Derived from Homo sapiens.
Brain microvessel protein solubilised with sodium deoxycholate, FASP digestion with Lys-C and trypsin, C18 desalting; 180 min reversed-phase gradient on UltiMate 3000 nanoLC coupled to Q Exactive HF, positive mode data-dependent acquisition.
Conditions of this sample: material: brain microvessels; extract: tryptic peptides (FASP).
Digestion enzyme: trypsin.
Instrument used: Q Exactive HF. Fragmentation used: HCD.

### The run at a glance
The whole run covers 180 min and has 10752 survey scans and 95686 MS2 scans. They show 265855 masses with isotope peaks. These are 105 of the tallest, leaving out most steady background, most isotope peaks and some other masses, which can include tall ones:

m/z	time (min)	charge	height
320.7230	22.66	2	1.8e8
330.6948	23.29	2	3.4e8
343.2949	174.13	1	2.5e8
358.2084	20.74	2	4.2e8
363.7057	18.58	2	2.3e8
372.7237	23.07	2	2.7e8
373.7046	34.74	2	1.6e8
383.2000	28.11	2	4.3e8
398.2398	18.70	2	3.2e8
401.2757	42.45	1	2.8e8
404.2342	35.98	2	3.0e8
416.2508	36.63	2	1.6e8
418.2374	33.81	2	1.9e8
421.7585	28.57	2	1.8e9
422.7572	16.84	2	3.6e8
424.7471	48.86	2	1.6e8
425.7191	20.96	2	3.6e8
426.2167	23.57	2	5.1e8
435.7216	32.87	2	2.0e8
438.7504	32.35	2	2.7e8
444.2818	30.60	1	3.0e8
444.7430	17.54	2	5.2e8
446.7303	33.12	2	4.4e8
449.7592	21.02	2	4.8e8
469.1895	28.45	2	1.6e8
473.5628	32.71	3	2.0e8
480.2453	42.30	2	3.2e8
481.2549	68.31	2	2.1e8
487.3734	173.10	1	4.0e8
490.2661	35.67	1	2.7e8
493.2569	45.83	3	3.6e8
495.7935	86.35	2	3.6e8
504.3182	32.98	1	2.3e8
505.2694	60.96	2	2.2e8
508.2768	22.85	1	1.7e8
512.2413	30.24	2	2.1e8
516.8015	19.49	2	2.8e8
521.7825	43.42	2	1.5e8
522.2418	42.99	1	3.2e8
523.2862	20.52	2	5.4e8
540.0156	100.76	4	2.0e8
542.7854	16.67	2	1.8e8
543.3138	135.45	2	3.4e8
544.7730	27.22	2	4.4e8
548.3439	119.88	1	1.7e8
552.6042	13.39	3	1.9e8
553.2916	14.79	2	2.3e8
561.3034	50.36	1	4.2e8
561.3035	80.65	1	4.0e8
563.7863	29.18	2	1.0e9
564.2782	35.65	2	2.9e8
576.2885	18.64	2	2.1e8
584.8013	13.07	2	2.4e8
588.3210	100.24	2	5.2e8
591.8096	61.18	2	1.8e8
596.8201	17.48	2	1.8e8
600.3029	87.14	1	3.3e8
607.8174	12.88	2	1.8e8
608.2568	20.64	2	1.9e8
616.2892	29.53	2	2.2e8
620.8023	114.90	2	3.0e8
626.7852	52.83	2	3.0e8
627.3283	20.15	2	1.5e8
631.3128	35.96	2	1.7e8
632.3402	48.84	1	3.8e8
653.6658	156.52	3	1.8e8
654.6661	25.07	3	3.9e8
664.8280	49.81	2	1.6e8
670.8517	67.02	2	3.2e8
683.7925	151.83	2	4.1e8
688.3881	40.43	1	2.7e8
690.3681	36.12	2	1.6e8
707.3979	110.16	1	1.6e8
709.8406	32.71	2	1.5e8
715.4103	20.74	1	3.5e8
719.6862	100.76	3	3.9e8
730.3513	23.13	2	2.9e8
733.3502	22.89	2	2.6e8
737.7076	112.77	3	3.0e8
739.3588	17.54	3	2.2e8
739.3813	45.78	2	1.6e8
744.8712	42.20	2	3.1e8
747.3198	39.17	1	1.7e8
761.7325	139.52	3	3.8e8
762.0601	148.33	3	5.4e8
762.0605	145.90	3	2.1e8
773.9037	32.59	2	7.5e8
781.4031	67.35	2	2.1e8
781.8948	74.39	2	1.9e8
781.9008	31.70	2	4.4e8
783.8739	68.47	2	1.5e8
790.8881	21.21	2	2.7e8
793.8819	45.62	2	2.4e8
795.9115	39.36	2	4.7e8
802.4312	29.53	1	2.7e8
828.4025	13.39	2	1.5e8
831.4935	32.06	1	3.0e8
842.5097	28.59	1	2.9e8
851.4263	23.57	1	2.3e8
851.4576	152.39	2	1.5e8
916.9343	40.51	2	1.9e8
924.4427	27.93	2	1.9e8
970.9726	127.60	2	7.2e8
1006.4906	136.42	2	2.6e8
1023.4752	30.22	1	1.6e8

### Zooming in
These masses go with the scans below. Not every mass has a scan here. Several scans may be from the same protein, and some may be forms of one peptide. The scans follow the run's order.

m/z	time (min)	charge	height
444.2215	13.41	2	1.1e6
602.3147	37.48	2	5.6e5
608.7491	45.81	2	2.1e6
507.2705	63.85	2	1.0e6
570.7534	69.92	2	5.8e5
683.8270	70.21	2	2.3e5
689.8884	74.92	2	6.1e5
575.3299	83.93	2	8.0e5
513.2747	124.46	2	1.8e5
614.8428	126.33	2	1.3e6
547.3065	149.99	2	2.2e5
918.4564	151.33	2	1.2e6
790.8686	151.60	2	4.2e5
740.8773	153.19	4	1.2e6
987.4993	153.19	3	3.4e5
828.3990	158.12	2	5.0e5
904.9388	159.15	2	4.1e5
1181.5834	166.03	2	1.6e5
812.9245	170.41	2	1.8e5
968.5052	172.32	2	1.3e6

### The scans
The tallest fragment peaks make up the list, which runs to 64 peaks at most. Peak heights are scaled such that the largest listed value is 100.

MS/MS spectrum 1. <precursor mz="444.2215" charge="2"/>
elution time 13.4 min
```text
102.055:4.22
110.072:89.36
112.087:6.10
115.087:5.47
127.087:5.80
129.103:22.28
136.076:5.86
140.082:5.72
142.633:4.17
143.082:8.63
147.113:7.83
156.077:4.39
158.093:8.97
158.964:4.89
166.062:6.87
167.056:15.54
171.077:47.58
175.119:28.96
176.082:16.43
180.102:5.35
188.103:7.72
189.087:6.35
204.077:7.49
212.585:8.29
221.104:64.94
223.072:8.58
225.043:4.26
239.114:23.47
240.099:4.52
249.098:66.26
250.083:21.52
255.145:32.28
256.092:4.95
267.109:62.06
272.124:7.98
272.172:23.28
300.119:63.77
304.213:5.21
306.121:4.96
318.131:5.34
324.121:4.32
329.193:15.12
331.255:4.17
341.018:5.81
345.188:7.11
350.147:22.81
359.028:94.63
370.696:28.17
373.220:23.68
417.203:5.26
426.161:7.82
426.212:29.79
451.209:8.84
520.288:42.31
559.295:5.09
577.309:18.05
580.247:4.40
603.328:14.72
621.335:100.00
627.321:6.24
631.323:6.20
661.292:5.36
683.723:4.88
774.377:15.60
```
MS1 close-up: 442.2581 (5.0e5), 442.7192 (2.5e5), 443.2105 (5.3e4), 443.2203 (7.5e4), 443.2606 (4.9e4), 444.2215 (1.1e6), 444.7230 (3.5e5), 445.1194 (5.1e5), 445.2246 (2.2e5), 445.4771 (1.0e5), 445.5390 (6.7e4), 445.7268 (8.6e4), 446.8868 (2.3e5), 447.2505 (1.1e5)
Peptide candidates: {"EHTFTPR": "99%"}
Peaks accounted for: 102.055 -> a1, 110.072 -> imm H, 112.087 -> imm R-17, 158.093 -> y1-17, 175.119 -> y1, 239.114 -> a2, 249.098 -> b2-18, 255.145 -> y2-17, 267.109 -> b2, 272.172 -> y2, 350.147 -> b3-18, 370.696 -> y6-18^2, 373.220 -> y3, 520.288 -> y4, 603.328 -> y5-18, 621.335 -> y5

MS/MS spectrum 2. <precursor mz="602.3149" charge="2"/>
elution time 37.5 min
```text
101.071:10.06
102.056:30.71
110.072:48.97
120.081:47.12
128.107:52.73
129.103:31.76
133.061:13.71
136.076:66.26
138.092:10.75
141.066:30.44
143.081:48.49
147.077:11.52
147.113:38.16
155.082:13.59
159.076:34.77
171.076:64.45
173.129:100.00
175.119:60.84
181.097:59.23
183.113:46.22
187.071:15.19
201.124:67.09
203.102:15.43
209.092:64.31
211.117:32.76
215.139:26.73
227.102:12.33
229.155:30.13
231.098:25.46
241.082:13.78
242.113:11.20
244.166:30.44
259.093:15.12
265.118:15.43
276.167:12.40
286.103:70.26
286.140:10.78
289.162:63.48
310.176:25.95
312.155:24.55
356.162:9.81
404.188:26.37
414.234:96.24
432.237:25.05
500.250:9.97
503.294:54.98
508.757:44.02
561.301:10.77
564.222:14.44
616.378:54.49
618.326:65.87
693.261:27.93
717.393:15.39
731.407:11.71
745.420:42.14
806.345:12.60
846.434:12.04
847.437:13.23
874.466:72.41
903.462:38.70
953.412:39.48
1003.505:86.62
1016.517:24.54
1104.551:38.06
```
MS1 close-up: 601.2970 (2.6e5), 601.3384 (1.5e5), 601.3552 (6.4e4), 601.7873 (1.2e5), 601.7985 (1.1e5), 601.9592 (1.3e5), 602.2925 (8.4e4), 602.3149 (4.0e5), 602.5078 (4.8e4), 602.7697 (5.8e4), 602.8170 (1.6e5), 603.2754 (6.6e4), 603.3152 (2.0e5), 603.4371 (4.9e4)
Peptide candidates: {"VTEEEINLTR": "99%"}
Peaks accounted for: 102.056 -> imm E, 173.129 -> a2, 175.119 -> y1, 183.113 -> b2-18, 201.124 -> b2, 276.167 -> y2, 312.155 -> b3-18, 503.294 -> y4, 616.378 -> y5, 745.420 -> y6, 874.466 -> y7, 1003.505 -> y8, 1104.551 -> y9

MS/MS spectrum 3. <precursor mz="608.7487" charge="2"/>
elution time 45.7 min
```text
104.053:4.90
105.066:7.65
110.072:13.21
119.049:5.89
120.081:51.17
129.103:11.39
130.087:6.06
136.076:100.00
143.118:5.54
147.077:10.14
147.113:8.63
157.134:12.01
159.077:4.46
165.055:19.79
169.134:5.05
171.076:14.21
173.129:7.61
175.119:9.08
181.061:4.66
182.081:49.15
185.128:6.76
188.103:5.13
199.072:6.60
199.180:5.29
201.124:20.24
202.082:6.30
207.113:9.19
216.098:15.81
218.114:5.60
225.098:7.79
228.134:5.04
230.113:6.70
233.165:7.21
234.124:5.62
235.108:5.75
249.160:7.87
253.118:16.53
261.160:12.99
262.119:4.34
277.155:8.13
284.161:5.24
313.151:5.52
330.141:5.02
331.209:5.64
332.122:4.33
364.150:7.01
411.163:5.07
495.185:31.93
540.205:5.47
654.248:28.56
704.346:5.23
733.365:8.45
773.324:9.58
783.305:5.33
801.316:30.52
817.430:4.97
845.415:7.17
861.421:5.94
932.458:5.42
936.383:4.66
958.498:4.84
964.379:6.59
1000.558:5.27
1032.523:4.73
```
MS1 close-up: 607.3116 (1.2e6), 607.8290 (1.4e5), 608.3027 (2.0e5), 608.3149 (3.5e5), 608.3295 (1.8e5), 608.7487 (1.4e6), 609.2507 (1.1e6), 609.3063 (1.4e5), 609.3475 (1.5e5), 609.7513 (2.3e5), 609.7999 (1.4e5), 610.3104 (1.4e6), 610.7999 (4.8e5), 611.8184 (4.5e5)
Peptide candidates: {"HSGEENFYAY": "99%"}
Peaks accounted for: 110.072 -> imm H, 120.081 -> imm F, 136.076 -> imm Y, 182.081 -> y1, 225.098 -> b2, 234.124 -> internal-NF-28, 235.108 -> y2-18, 253.118 -> y2, 262.119 -> internal-NF, 411.163 -> b4, 540.205 -> b5, 654.248 -> b6, 773.324 -> a7, 783.305 -> b7-18, 801.316 -> b7, 936.383 -> a8, 964.379 -> b8

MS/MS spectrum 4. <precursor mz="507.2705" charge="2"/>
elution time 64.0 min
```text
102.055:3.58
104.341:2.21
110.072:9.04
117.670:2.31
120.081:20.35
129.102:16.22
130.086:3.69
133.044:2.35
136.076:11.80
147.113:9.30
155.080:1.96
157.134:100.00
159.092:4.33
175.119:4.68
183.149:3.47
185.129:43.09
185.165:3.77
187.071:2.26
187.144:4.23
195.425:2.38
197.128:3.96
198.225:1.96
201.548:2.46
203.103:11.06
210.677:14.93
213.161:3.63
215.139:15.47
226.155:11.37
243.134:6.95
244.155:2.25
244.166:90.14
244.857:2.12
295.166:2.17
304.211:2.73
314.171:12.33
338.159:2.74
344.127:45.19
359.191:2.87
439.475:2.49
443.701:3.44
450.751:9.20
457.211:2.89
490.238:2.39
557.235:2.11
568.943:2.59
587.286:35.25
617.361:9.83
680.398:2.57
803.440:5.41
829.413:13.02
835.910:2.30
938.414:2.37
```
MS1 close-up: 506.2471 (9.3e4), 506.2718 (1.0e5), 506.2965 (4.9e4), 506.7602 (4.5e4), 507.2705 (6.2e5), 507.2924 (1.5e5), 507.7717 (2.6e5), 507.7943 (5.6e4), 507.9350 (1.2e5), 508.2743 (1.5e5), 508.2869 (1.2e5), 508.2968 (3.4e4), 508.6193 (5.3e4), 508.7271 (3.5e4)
Peptide candidates: {"AIELPMDPK": "99%"}
Peaks accounted for: 102.055 -> imm E, 129.102 -> y1-18, 130.086 -> y1-17, 147.113 -> y1, 157.134 -> a2, 185.129 -> b2, 215.139 -> internal-IE-28, 226.155 -> y2-18, 243.134 -> internal-IE, 244.166 -> y2, 314.171 -> b3, 344.127 -> internal-PMD, 359.191 -> y3, 457.211 -> internal-LPMD, 490.238 -> y4, 587.286 -> y5, 829.413 -> y7

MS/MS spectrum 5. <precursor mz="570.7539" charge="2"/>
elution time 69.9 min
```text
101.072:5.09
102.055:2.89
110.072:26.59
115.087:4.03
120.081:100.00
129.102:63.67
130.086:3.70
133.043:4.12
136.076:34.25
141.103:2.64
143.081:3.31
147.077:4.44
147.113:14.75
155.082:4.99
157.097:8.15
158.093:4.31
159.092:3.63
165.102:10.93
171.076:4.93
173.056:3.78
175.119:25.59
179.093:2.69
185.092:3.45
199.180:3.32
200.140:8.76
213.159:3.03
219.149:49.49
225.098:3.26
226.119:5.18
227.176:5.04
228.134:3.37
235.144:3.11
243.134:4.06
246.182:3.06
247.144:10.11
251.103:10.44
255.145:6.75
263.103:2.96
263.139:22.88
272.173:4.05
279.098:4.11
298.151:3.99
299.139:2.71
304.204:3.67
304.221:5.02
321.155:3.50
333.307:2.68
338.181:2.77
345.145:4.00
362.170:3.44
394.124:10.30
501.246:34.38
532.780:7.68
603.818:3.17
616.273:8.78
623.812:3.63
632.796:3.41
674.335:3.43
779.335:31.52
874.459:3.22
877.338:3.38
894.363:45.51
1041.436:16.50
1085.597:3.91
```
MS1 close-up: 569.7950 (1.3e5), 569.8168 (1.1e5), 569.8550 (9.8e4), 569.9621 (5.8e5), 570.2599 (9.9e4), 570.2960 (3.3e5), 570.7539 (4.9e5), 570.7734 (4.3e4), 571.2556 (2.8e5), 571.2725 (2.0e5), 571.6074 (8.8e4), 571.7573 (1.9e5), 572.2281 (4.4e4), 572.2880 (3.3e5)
Peptide candidates: {"VFDYDYYR": "99%"}
Peaks accounted for: 120.081 -> imm F, 136.076 -> imm Y, 158.093 -> y1-17, 175.119 -> y1, 219.149 -> a2, 247.144 -> b2, 251.103 -> internal-DY-28, 263.103 -> internal-FD, 279.098 -> internal-DY, 321.155 -> y2-17, 338.181 -> y2, 362.170 -> b3, 394.124 -> internal-DYD, 501.246 -> y3, 616.273 -> y4, 779.335 -> y5, 877.338 -> y6-17, 894.363 -> y6, 1041.436 -> y7

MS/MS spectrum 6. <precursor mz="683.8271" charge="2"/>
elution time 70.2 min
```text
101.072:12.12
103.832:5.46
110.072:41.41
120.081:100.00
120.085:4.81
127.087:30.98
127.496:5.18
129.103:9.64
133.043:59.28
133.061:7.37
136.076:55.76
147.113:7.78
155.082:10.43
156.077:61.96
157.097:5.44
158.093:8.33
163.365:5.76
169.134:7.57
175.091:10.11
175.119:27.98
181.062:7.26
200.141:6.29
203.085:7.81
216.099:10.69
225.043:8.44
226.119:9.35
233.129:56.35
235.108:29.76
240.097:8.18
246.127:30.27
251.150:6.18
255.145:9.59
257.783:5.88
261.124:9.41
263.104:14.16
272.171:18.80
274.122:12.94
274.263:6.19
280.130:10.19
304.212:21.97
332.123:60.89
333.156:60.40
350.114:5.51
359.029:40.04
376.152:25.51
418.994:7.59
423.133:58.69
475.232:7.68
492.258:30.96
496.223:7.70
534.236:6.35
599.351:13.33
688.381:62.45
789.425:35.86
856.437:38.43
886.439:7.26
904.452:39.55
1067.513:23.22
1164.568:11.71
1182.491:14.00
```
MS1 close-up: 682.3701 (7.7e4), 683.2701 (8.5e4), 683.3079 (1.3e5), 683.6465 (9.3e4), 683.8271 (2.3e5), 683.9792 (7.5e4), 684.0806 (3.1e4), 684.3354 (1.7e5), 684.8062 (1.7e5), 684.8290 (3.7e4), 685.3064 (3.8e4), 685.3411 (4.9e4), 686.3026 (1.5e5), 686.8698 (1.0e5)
Peptide candidates: {"AMPYDTPVPGYR": "99%"}
Peaks accounted for: 136.076 -> imm Y, 158.093 -> y1-17, 175.091 -> a2, 175.119 -> y1, 203.085 -> b2, 376.152 -> internal-PYD, 475.232 -> y4-17, 492.258 -> y4, 688.381 -> y6, 789.425 -> y7, 886.439 -> y8-18, 904.452 -> y8, 1067.513 -> y9, 1164.568 -> y10

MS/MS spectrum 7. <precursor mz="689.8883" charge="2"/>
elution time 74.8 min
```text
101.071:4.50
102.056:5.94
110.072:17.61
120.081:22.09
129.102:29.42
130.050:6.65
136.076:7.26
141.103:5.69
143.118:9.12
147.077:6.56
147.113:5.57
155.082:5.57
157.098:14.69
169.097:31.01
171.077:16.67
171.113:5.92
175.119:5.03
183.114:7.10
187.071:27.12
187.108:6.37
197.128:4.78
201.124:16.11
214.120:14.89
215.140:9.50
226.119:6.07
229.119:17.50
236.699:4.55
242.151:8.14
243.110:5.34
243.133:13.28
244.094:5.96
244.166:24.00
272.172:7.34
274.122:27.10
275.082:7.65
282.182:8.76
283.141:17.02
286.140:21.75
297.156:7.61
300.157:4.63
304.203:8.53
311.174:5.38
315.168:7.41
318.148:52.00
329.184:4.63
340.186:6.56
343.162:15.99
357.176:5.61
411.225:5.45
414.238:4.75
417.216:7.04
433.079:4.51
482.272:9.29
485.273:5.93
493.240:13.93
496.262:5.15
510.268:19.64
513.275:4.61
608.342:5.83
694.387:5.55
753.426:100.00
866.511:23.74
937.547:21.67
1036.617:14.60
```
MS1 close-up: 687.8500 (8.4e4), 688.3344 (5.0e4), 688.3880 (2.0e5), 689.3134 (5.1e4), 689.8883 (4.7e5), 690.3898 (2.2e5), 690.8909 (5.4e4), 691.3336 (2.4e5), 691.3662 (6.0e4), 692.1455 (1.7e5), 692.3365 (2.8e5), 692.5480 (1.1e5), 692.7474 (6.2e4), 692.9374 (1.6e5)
Peptide candidates: {"GVGEVALPGQGGLPK": "99%"}
Peaks accounted for: 101.071 -> imm Q, 102.056 -> imm E, 129.102 -> a2, 147.113 -> y1, 157.098 -> b2, 214.120 -> b3, 243.110 -> internal-GQG, 244.166 -> y2, 282.182 -> internal-ALP, 283.141 -> internal-PGQ, 286.140 -> internal-VGE, 300.157 -> internal-EVA, 315.168 -> a4, 343.162 -> b4, 357.176 -> internal-GEVA, 510.268 -> internal-PGQGGL, 608.342 -> b7-18, 753.426 -> y8, 866.511 -> y9, 937.547 -> y10, 1036.617 -> y11

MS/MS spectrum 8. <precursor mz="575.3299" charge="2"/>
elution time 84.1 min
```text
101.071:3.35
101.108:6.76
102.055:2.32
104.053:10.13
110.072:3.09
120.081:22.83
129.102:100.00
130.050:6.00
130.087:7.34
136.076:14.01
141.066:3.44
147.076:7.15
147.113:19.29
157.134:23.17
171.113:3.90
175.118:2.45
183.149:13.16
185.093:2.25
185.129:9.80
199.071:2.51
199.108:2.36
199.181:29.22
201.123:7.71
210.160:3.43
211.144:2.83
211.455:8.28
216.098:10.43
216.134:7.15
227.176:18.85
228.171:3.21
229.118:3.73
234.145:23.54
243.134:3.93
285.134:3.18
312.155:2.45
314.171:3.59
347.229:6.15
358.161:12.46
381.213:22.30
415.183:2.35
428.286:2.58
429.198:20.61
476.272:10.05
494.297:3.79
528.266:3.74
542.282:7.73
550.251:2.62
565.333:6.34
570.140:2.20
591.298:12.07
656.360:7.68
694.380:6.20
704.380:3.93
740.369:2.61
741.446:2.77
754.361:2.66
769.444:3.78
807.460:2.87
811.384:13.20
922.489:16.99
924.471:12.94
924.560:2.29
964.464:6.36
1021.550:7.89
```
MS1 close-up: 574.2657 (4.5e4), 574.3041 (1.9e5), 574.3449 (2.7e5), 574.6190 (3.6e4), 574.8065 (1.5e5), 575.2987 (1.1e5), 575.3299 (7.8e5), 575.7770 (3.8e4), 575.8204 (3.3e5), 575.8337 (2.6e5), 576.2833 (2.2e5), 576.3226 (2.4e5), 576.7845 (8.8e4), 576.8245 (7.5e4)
Peptide candidates: {"KVDIEAIFSK": "99%"}
Peaks accounted for: 101.108 -> a1, 102.055 -> imm E, 120.081 -> imm F, 129.102 -> y1-18, 130.087 -> y1-17, 147.113 -> y1, 210.160 -> b2-18, 211.144 -> b2-17, 216.134 -> y2-18, 228.171 -> b2, 234.145 -> y2, 314.171 -> internal-IEA, 358.161 -> internal-DIE, 381.213 -> y3, 429.198 -> internal-DIEA, 494.297 -> y4, 565.333 -> y5, 656.360 -> b6, 694.380 -> y6, 741.446 -> a7, 769.444 -> b7, 807.460 -> y7, 922.489 -> y8, 1021.550 -> y9

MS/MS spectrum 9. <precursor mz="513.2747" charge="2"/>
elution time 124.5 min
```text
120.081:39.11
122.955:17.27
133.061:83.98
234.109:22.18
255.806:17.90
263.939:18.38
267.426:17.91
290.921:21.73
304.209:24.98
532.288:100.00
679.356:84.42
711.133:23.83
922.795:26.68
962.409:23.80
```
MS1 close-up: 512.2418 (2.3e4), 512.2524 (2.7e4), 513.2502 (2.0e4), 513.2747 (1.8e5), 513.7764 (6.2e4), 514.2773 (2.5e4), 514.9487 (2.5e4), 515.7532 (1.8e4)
Peptide candidates: {"RFLDFITN": "99%"}
Peaks accounted for: 120.081 -> imm F, 133.061 -> y1, 234.109 -> y2, 532.288 -> b4, 679.356 -> b5

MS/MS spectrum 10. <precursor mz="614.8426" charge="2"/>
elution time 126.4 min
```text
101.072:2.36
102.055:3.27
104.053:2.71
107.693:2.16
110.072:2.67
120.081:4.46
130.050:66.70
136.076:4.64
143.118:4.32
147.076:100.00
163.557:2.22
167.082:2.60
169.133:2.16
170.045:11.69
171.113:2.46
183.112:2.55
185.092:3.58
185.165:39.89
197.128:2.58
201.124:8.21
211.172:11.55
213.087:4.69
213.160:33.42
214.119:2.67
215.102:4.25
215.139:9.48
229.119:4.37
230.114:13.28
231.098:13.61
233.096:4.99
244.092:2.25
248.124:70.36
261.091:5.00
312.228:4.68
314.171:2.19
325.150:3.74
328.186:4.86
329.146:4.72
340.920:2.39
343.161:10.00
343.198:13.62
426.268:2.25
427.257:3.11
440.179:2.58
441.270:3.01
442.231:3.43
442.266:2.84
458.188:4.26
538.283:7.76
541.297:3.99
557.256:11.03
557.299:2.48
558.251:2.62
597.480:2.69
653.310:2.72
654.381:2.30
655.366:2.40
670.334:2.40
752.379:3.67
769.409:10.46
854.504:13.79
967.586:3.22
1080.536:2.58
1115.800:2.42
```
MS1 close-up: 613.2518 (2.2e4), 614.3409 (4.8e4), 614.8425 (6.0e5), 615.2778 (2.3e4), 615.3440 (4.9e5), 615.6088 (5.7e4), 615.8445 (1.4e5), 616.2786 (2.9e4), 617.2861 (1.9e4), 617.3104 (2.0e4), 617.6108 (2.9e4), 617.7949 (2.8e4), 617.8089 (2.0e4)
Peptide candidates: {"LVVENVDVLTQ": "99%"}
Peaks accounted for: 101.072 -> imm Q, 102.055 -> imm E, 130.050 -> y1-17, 147.076 -> y1, 185.165 -> a2, 197.128 -> internal-LT-18, 201.124 -> internal-VE-28, 213.160 -> b2, 214.119 -> internal-NV, 215.102 -> internal-VD, 215.139 -> internal-LT, 229.119 -> internal-VE, 230.114 -> y2-18, 231.098 -> y2-17, 244.092 -> internal-EN, 248.124 -> y2, 312.228 -> b3, 314.171 -> internal-VDV, 325.150 -> internal-VEN-18, 328.186 -> internal-VVE, 329.146 -> internal-NVD, 343.161 -> internal-VEN, 343.198 -> y3-18, 427.257 -> internal-VDVL, 441.270 -> b4, 442.231 -> internal-VVEN, 442.266 -> y4-18, 458.188 -> internal-ENVD, 538.283 -> b5-17, 654.381 -> b6, 752.379 -> b7-17, 769.409 -> b7

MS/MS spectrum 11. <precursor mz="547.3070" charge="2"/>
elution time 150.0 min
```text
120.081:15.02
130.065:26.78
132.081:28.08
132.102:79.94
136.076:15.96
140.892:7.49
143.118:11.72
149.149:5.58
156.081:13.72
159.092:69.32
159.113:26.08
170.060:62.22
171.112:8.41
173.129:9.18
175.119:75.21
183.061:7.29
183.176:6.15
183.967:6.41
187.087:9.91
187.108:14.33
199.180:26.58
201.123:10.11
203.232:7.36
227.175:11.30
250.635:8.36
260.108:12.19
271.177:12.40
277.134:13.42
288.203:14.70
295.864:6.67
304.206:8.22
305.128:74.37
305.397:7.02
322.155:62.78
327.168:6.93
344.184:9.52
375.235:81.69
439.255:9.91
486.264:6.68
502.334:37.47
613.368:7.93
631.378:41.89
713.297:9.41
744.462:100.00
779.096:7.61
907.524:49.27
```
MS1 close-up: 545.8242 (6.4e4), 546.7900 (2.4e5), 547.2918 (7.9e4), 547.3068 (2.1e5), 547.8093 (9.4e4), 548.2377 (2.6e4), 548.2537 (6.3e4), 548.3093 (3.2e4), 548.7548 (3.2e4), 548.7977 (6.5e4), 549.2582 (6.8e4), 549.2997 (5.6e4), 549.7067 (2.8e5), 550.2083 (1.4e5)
Peptide candidates: {"WYLETLLR": "99%"}
Peaks accounted for: 136.076 -> imm Y, 159.092 -> imm W, 175.119 -> y1, 199.180 -> internal-LL-28, 227.175 -> internal-LL, 271.177 -> y2-17, 288.203 -> y2, 322.155 -> a2, 344.184 -> internal-LET, 502.334 -> y4, 613.368 -> y5-18, 631.378 -> y5, 744.462 -> y6, 907.524 -> y7

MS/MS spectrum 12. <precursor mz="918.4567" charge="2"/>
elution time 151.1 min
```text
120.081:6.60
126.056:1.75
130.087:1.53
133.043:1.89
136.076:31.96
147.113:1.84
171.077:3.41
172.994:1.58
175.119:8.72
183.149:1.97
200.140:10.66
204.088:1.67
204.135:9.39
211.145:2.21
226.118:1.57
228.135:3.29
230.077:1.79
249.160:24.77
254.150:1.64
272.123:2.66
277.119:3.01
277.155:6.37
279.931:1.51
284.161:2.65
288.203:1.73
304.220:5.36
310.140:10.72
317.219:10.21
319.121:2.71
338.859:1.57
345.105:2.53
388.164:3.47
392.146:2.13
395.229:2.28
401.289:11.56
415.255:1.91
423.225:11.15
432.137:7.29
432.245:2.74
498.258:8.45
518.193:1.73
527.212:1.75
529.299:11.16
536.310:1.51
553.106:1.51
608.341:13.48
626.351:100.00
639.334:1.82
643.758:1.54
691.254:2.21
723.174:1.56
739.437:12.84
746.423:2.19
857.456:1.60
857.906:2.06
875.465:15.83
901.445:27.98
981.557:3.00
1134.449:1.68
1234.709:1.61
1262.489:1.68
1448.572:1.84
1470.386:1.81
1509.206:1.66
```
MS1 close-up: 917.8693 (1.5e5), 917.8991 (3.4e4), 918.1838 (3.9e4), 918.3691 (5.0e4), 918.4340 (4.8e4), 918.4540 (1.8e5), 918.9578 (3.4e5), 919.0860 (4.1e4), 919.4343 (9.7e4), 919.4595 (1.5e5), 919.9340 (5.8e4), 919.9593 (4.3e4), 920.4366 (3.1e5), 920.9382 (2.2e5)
Peptide candidates: {"YLSDNDFEILPPDIGK": "99%"}
Peaks accounted for: 120.081 -> imm F, 130.087 -> y1-17, 136.076 -> imm Y, 147.113 -> y1, 183.149 -> internal-LP-28, 204.135 -> y2, 211.145 -> internal-LP, 230.077 -> internal-DN, 249.160 -> a2, 277.119 -> internal-FE, 277.155 -> b2, 310.140 -> internal-PPD, 317.219 -> y3, 345.105 -> internal-DND, 392.146 -> internal-DFE, 423.225 -> internal-LPPD, 432.137 -> internal-SDND, 432.245 -> y4, 529.299 -> y5, 608.341 -> y6-18, 626.351 -> y6, 691.254 -> b6-17, 739.437 -> y7, 981.557 -> y9

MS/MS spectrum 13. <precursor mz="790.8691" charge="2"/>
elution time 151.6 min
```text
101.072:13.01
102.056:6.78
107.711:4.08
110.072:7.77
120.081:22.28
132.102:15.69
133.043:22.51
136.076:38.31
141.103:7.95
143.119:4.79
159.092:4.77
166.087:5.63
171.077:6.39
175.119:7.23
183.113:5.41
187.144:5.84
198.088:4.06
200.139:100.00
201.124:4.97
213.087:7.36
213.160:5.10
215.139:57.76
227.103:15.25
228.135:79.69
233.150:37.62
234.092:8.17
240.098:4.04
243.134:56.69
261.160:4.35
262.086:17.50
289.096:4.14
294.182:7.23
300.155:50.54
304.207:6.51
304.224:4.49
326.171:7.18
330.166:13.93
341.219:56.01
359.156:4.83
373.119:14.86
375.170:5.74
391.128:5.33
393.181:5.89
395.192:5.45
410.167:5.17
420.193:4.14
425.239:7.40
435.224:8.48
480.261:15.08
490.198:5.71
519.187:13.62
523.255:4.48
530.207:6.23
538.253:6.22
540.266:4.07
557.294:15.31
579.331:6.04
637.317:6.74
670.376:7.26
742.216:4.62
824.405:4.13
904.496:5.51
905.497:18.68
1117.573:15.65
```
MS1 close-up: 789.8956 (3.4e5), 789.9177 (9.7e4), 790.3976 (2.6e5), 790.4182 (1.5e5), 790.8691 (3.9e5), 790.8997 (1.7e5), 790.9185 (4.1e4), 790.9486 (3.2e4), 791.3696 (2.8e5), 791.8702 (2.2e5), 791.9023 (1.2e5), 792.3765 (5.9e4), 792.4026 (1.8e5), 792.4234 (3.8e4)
Peptide candidates: {"NLITDIC[+57.0215]TEQC[+57.0215]TL": "99%"}
Peaks accounted for: 101.072 -> imm Q, 102.056 -> imm E, 132.102 -> y1, 133.043 -> imm C(cam), 200.139 -> a2, 215.139 -> y2-18, 228.135 -> b2, 233.150 -> y2, 234.092 -> internal-C[+57.0215]T-28, 262.086 -> internal-C[+57.0215]T, 289.096 -> internal-QC[+57.0215], 330.166 -> internal-ITD, 341.219 -> b3, 359.156 -> internal-TEQ, 373.119 -> internal-C[+57.0215]TE-18, 375.170 -> y3-18, 391.128 -> internal-C[+57.0215]TE, 393.181 -> y3, 425.239 -> b4-17, 490.198 -> internal-TDIC[+57.0215], 519.187 -> internal-C[+57.0215]TEQ, 540.266 -> b5-17, 557.294 -> b5, 670.376 -> b6

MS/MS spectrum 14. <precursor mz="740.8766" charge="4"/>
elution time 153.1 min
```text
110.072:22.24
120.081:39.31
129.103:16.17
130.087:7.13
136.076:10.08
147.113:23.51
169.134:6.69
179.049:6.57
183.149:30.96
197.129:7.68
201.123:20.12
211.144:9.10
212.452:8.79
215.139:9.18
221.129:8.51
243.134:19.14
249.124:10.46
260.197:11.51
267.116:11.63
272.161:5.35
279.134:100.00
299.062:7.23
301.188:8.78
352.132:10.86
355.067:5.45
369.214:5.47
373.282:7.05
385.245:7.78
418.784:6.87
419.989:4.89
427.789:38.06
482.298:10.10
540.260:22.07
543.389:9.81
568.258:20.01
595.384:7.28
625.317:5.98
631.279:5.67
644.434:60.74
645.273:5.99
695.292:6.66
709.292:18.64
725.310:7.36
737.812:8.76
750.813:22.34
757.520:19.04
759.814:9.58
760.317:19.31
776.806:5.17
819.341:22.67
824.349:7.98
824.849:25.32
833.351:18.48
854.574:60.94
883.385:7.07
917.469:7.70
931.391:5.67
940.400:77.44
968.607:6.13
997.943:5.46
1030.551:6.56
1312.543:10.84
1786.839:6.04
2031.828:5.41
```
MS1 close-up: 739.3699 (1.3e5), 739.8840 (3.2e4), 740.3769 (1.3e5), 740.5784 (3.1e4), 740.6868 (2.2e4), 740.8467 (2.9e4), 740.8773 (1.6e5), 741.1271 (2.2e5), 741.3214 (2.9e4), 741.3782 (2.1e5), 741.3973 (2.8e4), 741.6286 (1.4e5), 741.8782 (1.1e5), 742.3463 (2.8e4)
Peptide candidates: {"IEGMHPNQEDHETFVDINPLTGIILK": "99%"}
Peaks accounted for: 110.072 -> imm H, 120.081 -> imm F, 129.103 -> y1-18, 130.087 -> y1-17, 147.113 -> y1, 183.149 -> internal-PL-28, 211.144 -> internal-PL, 215.139 -> a2, 221.129 -> internal-TF-28, 243.134 -> b2, 249.124 -> internal-TF, 260.197 -> y2, 272.161 -> a3, 369.214 -> internal-PLTG, 373.282 -> y3, 385.245 -> internal-LTGI, 418.784 -> y8-18^2, 427.789 -> y8^2, 482.298 -> internal-PLTGI, 540.260 -> a5, 543.389 -> y5, 568.258 -> b5, 595.384 -> internal-PLTGII, 644.434 -> y6, 709.292 -> b12^2, 750.813 -> b13-18^2, 757.520 -> y7, 759.814 -> b13^2, 824.349 -> b14-18^2, 833.351 -> b14^2, 854.574 -> y8, 931.391 -> b16-18^2, 940.400 -> b16^2, 968.607 -> y9

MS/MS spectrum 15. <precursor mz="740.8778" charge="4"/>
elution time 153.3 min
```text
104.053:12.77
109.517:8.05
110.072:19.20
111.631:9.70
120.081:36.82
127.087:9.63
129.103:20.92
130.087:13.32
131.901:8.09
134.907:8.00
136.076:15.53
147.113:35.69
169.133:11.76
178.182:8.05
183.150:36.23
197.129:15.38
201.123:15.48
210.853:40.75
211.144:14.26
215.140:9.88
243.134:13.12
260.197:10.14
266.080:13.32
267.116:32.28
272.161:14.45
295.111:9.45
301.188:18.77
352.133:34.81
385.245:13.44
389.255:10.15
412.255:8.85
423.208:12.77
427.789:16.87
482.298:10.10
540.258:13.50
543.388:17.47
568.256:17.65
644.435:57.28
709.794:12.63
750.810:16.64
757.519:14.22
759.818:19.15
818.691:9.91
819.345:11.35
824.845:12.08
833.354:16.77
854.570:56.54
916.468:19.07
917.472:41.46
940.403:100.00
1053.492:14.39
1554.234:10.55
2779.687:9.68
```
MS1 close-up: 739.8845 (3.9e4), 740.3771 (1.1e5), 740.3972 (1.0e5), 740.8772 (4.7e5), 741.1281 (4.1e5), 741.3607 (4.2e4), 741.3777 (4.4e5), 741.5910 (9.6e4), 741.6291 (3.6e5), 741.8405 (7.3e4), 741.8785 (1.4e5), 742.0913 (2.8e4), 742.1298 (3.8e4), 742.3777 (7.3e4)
The same precursor as scan 14 and at about the same time. Shared peaks include scan 14's b16^2, y1, y2, y5, y6, y7, y8 and y8^2.
Peptide candidates: {"IEGMHPNQEDHETFVDINPLTGIILK": "90%"}
Peaks accounted for: 104.053 -> imm M, 110.072 -> imm H, 120.081 -> imm F, 129.103 -> y1-18, 130.087 -> y1-17, 147.113 -> y1, 183.150 -> internal-PL-28, 211.144 -> internal-PL, 215.140 -> a2, 243.134 -> b2, 260.197 -> y2, 272.161 -> a3, 385.245 -> internal-LTGI, 427.789 -> y8^2, 482.298 -> internal-PLTGI, 540.258 -> a5, 543.388 -> y5, 568.256 -> b5, 644.435 -> y6, 750.810 -> b13-18^2, 757.519 -> y7, 759.818 -> b13^2, 824.845 -> b14-17^2, 833.354 -> b14^2, 854.570 -> y8, 940.403 -> b16^2

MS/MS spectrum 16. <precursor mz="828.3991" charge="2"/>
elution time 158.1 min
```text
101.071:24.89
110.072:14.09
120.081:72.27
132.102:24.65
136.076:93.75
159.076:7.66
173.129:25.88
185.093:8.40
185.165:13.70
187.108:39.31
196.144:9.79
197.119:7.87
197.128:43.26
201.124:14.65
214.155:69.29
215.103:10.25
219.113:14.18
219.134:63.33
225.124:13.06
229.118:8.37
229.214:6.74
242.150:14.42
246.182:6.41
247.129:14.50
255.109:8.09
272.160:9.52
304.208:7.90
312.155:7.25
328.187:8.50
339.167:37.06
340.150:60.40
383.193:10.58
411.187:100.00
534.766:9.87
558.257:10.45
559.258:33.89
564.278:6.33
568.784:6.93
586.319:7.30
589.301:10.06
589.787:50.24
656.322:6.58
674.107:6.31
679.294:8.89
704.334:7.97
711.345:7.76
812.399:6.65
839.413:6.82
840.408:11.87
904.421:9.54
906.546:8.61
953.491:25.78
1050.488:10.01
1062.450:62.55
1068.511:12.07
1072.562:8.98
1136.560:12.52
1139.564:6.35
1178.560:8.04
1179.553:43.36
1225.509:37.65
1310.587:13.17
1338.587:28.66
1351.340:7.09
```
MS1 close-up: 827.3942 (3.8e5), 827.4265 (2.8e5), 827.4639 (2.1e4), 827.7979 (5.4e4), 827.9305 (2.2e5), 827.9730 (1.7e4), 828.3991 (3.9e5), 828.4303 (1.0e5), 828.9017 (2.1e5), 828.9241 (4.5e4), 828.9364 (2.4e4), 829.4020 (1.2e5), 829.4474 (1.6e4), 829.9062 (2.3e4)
Peptide candidates: {"DRFGIDDQDYLVSL": "99%"}
Peaks accounted for: 101.071 -> imm Q, 120.081 -> imm F, 132.102 -> y1, 136.076 -> imm Y, 201.124 -> y2-18, 219.134 -> y2, 255.109 -> b2-17, 589.301 -> b5, 704.334 -> b6, 1062.450 -> b9, 1225.509 -> b10, 1338.587 -> b11

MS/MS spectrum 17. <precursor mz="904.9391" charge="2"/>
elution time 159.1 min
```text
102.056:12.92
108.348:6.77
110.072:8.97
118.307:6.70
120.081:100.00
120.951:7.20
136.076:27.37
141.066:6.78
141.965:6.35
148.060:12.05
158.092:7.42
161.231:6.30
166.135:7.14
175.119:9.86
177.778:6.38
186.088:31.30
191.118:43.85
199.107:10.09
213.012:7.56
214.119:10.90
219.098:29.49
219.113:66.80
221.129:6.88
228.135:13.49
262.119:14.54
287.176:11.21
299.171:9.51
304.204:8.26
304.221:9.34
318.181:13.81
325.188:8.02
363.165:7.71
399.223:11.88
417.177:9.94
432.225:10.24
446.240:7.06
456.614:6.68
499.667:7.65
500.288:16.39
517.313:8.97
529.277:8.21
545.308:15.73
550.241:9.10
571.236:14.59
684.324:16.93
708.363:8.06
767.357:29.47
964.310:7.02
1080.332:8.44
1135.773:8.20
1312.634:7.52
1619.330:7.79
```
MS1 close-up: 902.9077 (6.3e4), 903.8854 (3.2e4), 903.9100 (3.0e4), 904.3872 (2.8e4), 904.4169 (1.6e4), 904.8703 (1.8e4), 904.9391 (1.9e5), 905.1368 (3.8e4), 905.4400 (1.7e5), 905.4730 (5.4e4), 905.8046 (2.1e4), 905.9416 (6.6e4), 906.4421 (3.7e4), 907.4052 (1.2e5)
Peptide candidates: {"AFVNLPTENELTFNAE": "90%"}
Peaks accounted for: 102.056 -> imm E, 120.081 -> imm F, 148.060 -> y1, 191.118 -> a2, 219.098 -> y2, 219.113 -> b2, 318.181 -> b3, 325.188 -> internal-NLP, 363.165 -> internal-TFN, 432.225 -> b4, 517.313 -> a5, 545.308 -> b5, 571.236 -> internal-PTENE, 684.324 -> internal-PTENEL, 1312.634 -> b12-17

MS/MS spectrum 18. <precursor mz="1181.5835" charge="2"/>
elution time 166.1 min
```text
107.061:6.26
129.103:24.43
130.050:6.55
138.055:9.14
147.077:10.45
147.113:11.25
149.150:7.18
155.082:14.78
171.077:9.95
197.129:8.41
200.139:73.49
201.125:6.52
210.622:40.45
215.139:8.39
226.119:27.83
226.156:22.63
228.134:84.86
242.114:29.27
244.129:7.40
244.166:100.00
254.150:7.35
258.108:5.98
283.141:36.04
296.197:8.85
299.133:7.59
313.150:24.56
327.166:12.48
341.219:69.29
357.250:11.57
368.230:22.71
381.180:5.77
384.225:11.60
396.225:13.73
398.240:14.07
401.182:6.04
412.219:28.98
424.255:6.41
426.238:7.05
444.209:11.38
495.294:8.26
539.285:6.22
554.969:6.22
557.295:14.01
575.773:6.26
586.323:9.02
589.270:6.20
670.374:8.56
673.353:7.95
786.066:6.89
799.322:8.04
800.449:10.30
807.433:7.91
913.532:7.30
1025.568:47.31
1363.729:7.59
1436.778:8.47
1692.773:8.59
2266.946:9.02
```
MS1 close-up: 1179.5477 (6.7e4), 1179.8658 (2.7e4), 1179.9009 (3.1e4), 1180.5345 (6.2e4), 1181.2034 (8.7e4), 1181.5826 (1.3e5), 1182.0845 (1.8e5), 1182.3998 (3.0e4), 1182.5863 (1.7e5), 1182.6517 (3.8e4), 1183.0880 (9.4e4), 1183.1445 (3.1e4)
Relative to scan 13, this peptide measures about 781.43 Da heavier. Recurring here: scan 13's b2, b3, b5 and b6. Shifted by that mass: scan 13's y1 to 913.532 (y8 here).
Peptide candidates: {"NLITDIC[+57.0215]TEQC[+57.0215]TLSDQLLPK": "90%"}
Peaks accounted for: 129.103 -> y1-18, 147.113 -> y1, 197.129 -> internal-IT-18, 200.139 -> a2, 201.125 -> internal-LS, 215.139 -> internal-IT, 226.156 -> y2-18, 228.134 -> b2, 244.166 -> y2, 258.108 -> internal-EQ, 341.219 -> b3, 357.250 -> y3, 424.255 -> b4-18, 444.209 -> internal-LSDQ, 539.285 -> b5-18, 557.295 -> b5, 670.374 -> b6, 800.449 -> y7, 913.532 -> y8, 1692.773 -> y14

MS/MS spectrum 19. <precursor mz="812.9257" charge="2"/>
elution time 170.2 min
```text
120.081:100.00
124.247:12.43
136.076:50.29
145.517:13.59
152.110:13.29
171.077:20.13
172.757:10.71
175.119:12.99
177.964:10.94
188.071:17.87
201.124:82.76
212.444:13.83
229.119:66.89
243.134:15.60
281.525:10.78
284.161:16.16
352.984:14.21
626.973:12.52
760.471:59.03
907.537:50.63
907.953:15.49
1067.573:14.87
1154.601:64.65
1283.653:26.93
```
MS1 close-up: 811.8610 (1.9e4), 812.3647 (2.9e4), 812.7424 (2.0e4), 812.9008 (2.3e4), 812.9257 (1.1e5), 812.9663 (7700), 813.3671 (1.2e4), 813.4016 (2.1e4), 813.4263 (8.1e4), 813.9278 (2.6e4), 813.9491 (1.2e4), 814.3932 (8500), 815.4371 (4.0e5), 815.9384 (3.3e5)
Peptide candidates: {"DLLESC[+57.0215]FPYVLLR": "99%"}
Peaks accounted for: 120.081 -> imm F, 136.076 -> imm Y, 175.119 -> y1, 201.124 -> a2, 229.119 -> b2, 243.134 -> internal-LE, 760.471 -> y6, 907.537 -> y7, 1067.573 -> y8, 1154.601 -> y9, 1283.653 -> y10

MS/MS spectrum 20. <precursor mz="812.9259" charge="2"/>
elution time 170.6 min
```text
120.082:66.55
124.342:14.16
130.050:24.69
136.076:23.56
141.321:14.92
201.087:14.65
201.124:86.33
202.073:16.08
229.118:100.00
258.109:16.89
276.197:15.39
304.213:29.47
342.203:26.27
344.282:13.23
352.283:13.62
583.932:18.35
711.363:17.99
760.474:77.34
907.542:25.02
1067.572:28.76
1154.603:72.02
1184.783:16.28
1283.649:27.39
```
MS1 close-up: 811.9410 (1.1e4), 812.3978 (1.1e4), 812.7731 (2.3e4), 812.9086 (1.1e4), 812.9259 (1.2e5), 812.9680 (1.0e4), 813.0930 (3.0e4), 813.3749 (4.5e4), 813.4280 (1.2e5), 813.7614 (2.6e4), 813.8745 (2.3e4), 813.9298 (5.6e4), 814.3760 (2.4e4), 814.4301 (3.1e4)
Same precursor as scan 19 and at about the same time. Shared peaks include that scan's b2, y6, y7, y8, y9 and y10.
Peptide candidates: {"DLLESC[+57.0215]FPYVLLR": "99%"}
Peaks accounted for: 120.082 -> imm F, 136.076 -> imm Y, 201.124 -> a2, 229.118 -> b2, 342.203 -> b3, 760.474 -> y6, 907.542 -> y7, 1067.572 -> y8, 1154.603 -> y9, 1283.649 -> y10

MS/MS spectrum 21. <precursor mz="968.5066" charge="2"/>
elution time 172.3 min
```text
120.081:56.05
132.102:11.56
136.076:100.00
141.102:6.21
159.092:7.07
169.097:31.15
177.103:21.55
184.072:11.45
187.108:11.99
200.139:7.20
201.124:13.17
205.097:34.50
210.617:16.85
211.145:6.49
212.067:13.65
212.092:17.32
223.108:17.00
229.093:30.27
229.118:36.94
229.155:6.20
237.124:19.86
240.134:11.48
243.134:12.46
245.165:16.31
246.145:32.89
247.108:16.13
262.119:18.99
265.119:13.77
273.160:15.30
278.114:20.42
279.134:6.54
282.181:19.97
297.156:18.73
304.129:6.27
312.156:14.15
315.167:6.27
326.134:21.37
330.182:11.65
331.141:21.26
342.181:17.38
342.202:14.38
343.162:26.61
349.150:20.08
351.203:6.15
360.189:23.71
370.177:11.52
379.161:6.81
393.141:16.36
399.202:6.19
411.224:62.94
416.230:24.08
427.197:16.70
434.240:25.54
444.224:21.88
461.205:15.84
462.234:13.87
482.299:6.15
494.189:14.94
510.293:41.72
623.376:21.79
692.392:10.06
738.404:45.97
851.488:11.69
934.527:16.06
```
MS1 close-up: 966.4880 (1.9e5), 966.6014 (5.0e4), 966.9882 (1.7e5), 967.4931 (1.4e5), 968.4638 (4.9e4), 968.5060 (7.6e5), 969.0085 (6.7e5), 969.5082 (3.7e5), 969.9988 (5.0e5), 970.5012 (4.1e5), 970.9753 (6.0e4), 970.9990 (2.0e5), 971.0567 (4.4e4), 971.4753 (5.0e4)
Peptide candidates: {"GFGSLPALEVLDLTYNNL": "85%"}
Peaks accounted for: 120.081 -> imm F, 132.102 -> y1, 136.076 -> imm Y, 177.103 -> a2, 205.097 -> b2, 229.118 -> y2-17, 246.145 -> y2, 262.119 -> b3, 282.181 -> internal-LPA, 331.141 -> b4-18, 342.202 -> internal-LEV, 343.162 -> y3-17, 349.150 -> b4, 360.189 -> y3, 379.161 -> internal-TYN, 411.224 -> internal-PALE, 434.240 -> a5, 444.224 -> b5-18, 462.234 -> b5, 510.293 -> internal-PALEV, 623.376 -> internal-PALEVL

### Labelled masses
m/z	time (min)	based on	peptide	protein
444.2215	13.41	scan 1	EHTFTPR	NCKAP1
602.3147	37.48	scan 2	VTEEEINLTR	SYNJ2BP
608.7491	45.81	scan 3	HSGEENFYAY	C4BPA
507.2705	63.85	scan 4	AIELPMDPK	HNRNPAB (or a close relative)
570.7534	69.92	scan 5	VFDYDYYR	RALYL
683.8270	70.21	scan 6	AMPYDTPVPGYR	PYGM
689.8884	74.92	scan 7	GVGEVALPGQGGLPK	LMCD1
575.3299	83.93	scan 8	KVDIEAIFSK	RALYL
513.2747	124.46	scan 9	RFLDFITN	PIP4K2C
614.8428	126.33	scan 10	LVVENVDVLTQ	NCKAP1
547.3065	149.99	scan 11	WYLETLLR	NCKAP1
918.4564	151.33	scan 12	YLSDNDFEILPPDIGK	RSU1
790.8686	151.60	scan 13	NLITDIC[+57.0215]TEQC[+57.0215]TL	NCKAP1
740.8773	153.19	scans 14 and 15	IEGMHPNQEDHETFVDINPLTGIILK	SCARB2
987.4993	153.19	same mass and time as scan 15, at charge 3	IEGMHPNQEDHETFVDINPLTGIILK	SCARB2
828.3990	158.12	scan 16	DRFGIDDQDYLVSL	PIP4K2C
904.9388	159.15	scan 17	AFVNLPTENELTFNAE	NCKAP1
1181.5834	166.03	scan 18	NLITDIC[+57.0215]TEQC[+57.0215]TLSDQLLPK	NCKAP1
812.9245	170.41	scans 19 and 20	DLLESC[+57.0215]FPYVLLR	NCKAP1
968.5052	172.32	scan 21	GFGSLPALEVLDLTYNNL	RSU1

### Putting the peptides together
- Scans 1, 10, 11, 13, 17, 18, 19 and 20: 7 peptides of Nck-associated protein 1 (NCKAP1, Q9Y2A7). These scans cover residues 612-631, 699-705, 791-798, 813-828, 869-879 and 1101-1113 of its 1128 residues.
- Scans 5 and 8: 2 peptides of RNA-binding Raly-like protein (RALYL, Q86SE5). These scans cover residues 35-44 and 125-132 of its 291 residues.
- Scans 9 and 16: 2 peptides of Phosphatidylinositol 5-phosphate 4-kinase type-2 gamma (PIP4K2C, Q8TBX8). These scans cover residues 113-126 and 411-418 of its 421 residues.
- Scans 12 and 21: 2 peptides of Ras suppressor protein 1 (RSU1, Q15404). These scans cover residues 104-121 and 140-155 of its 277 residues.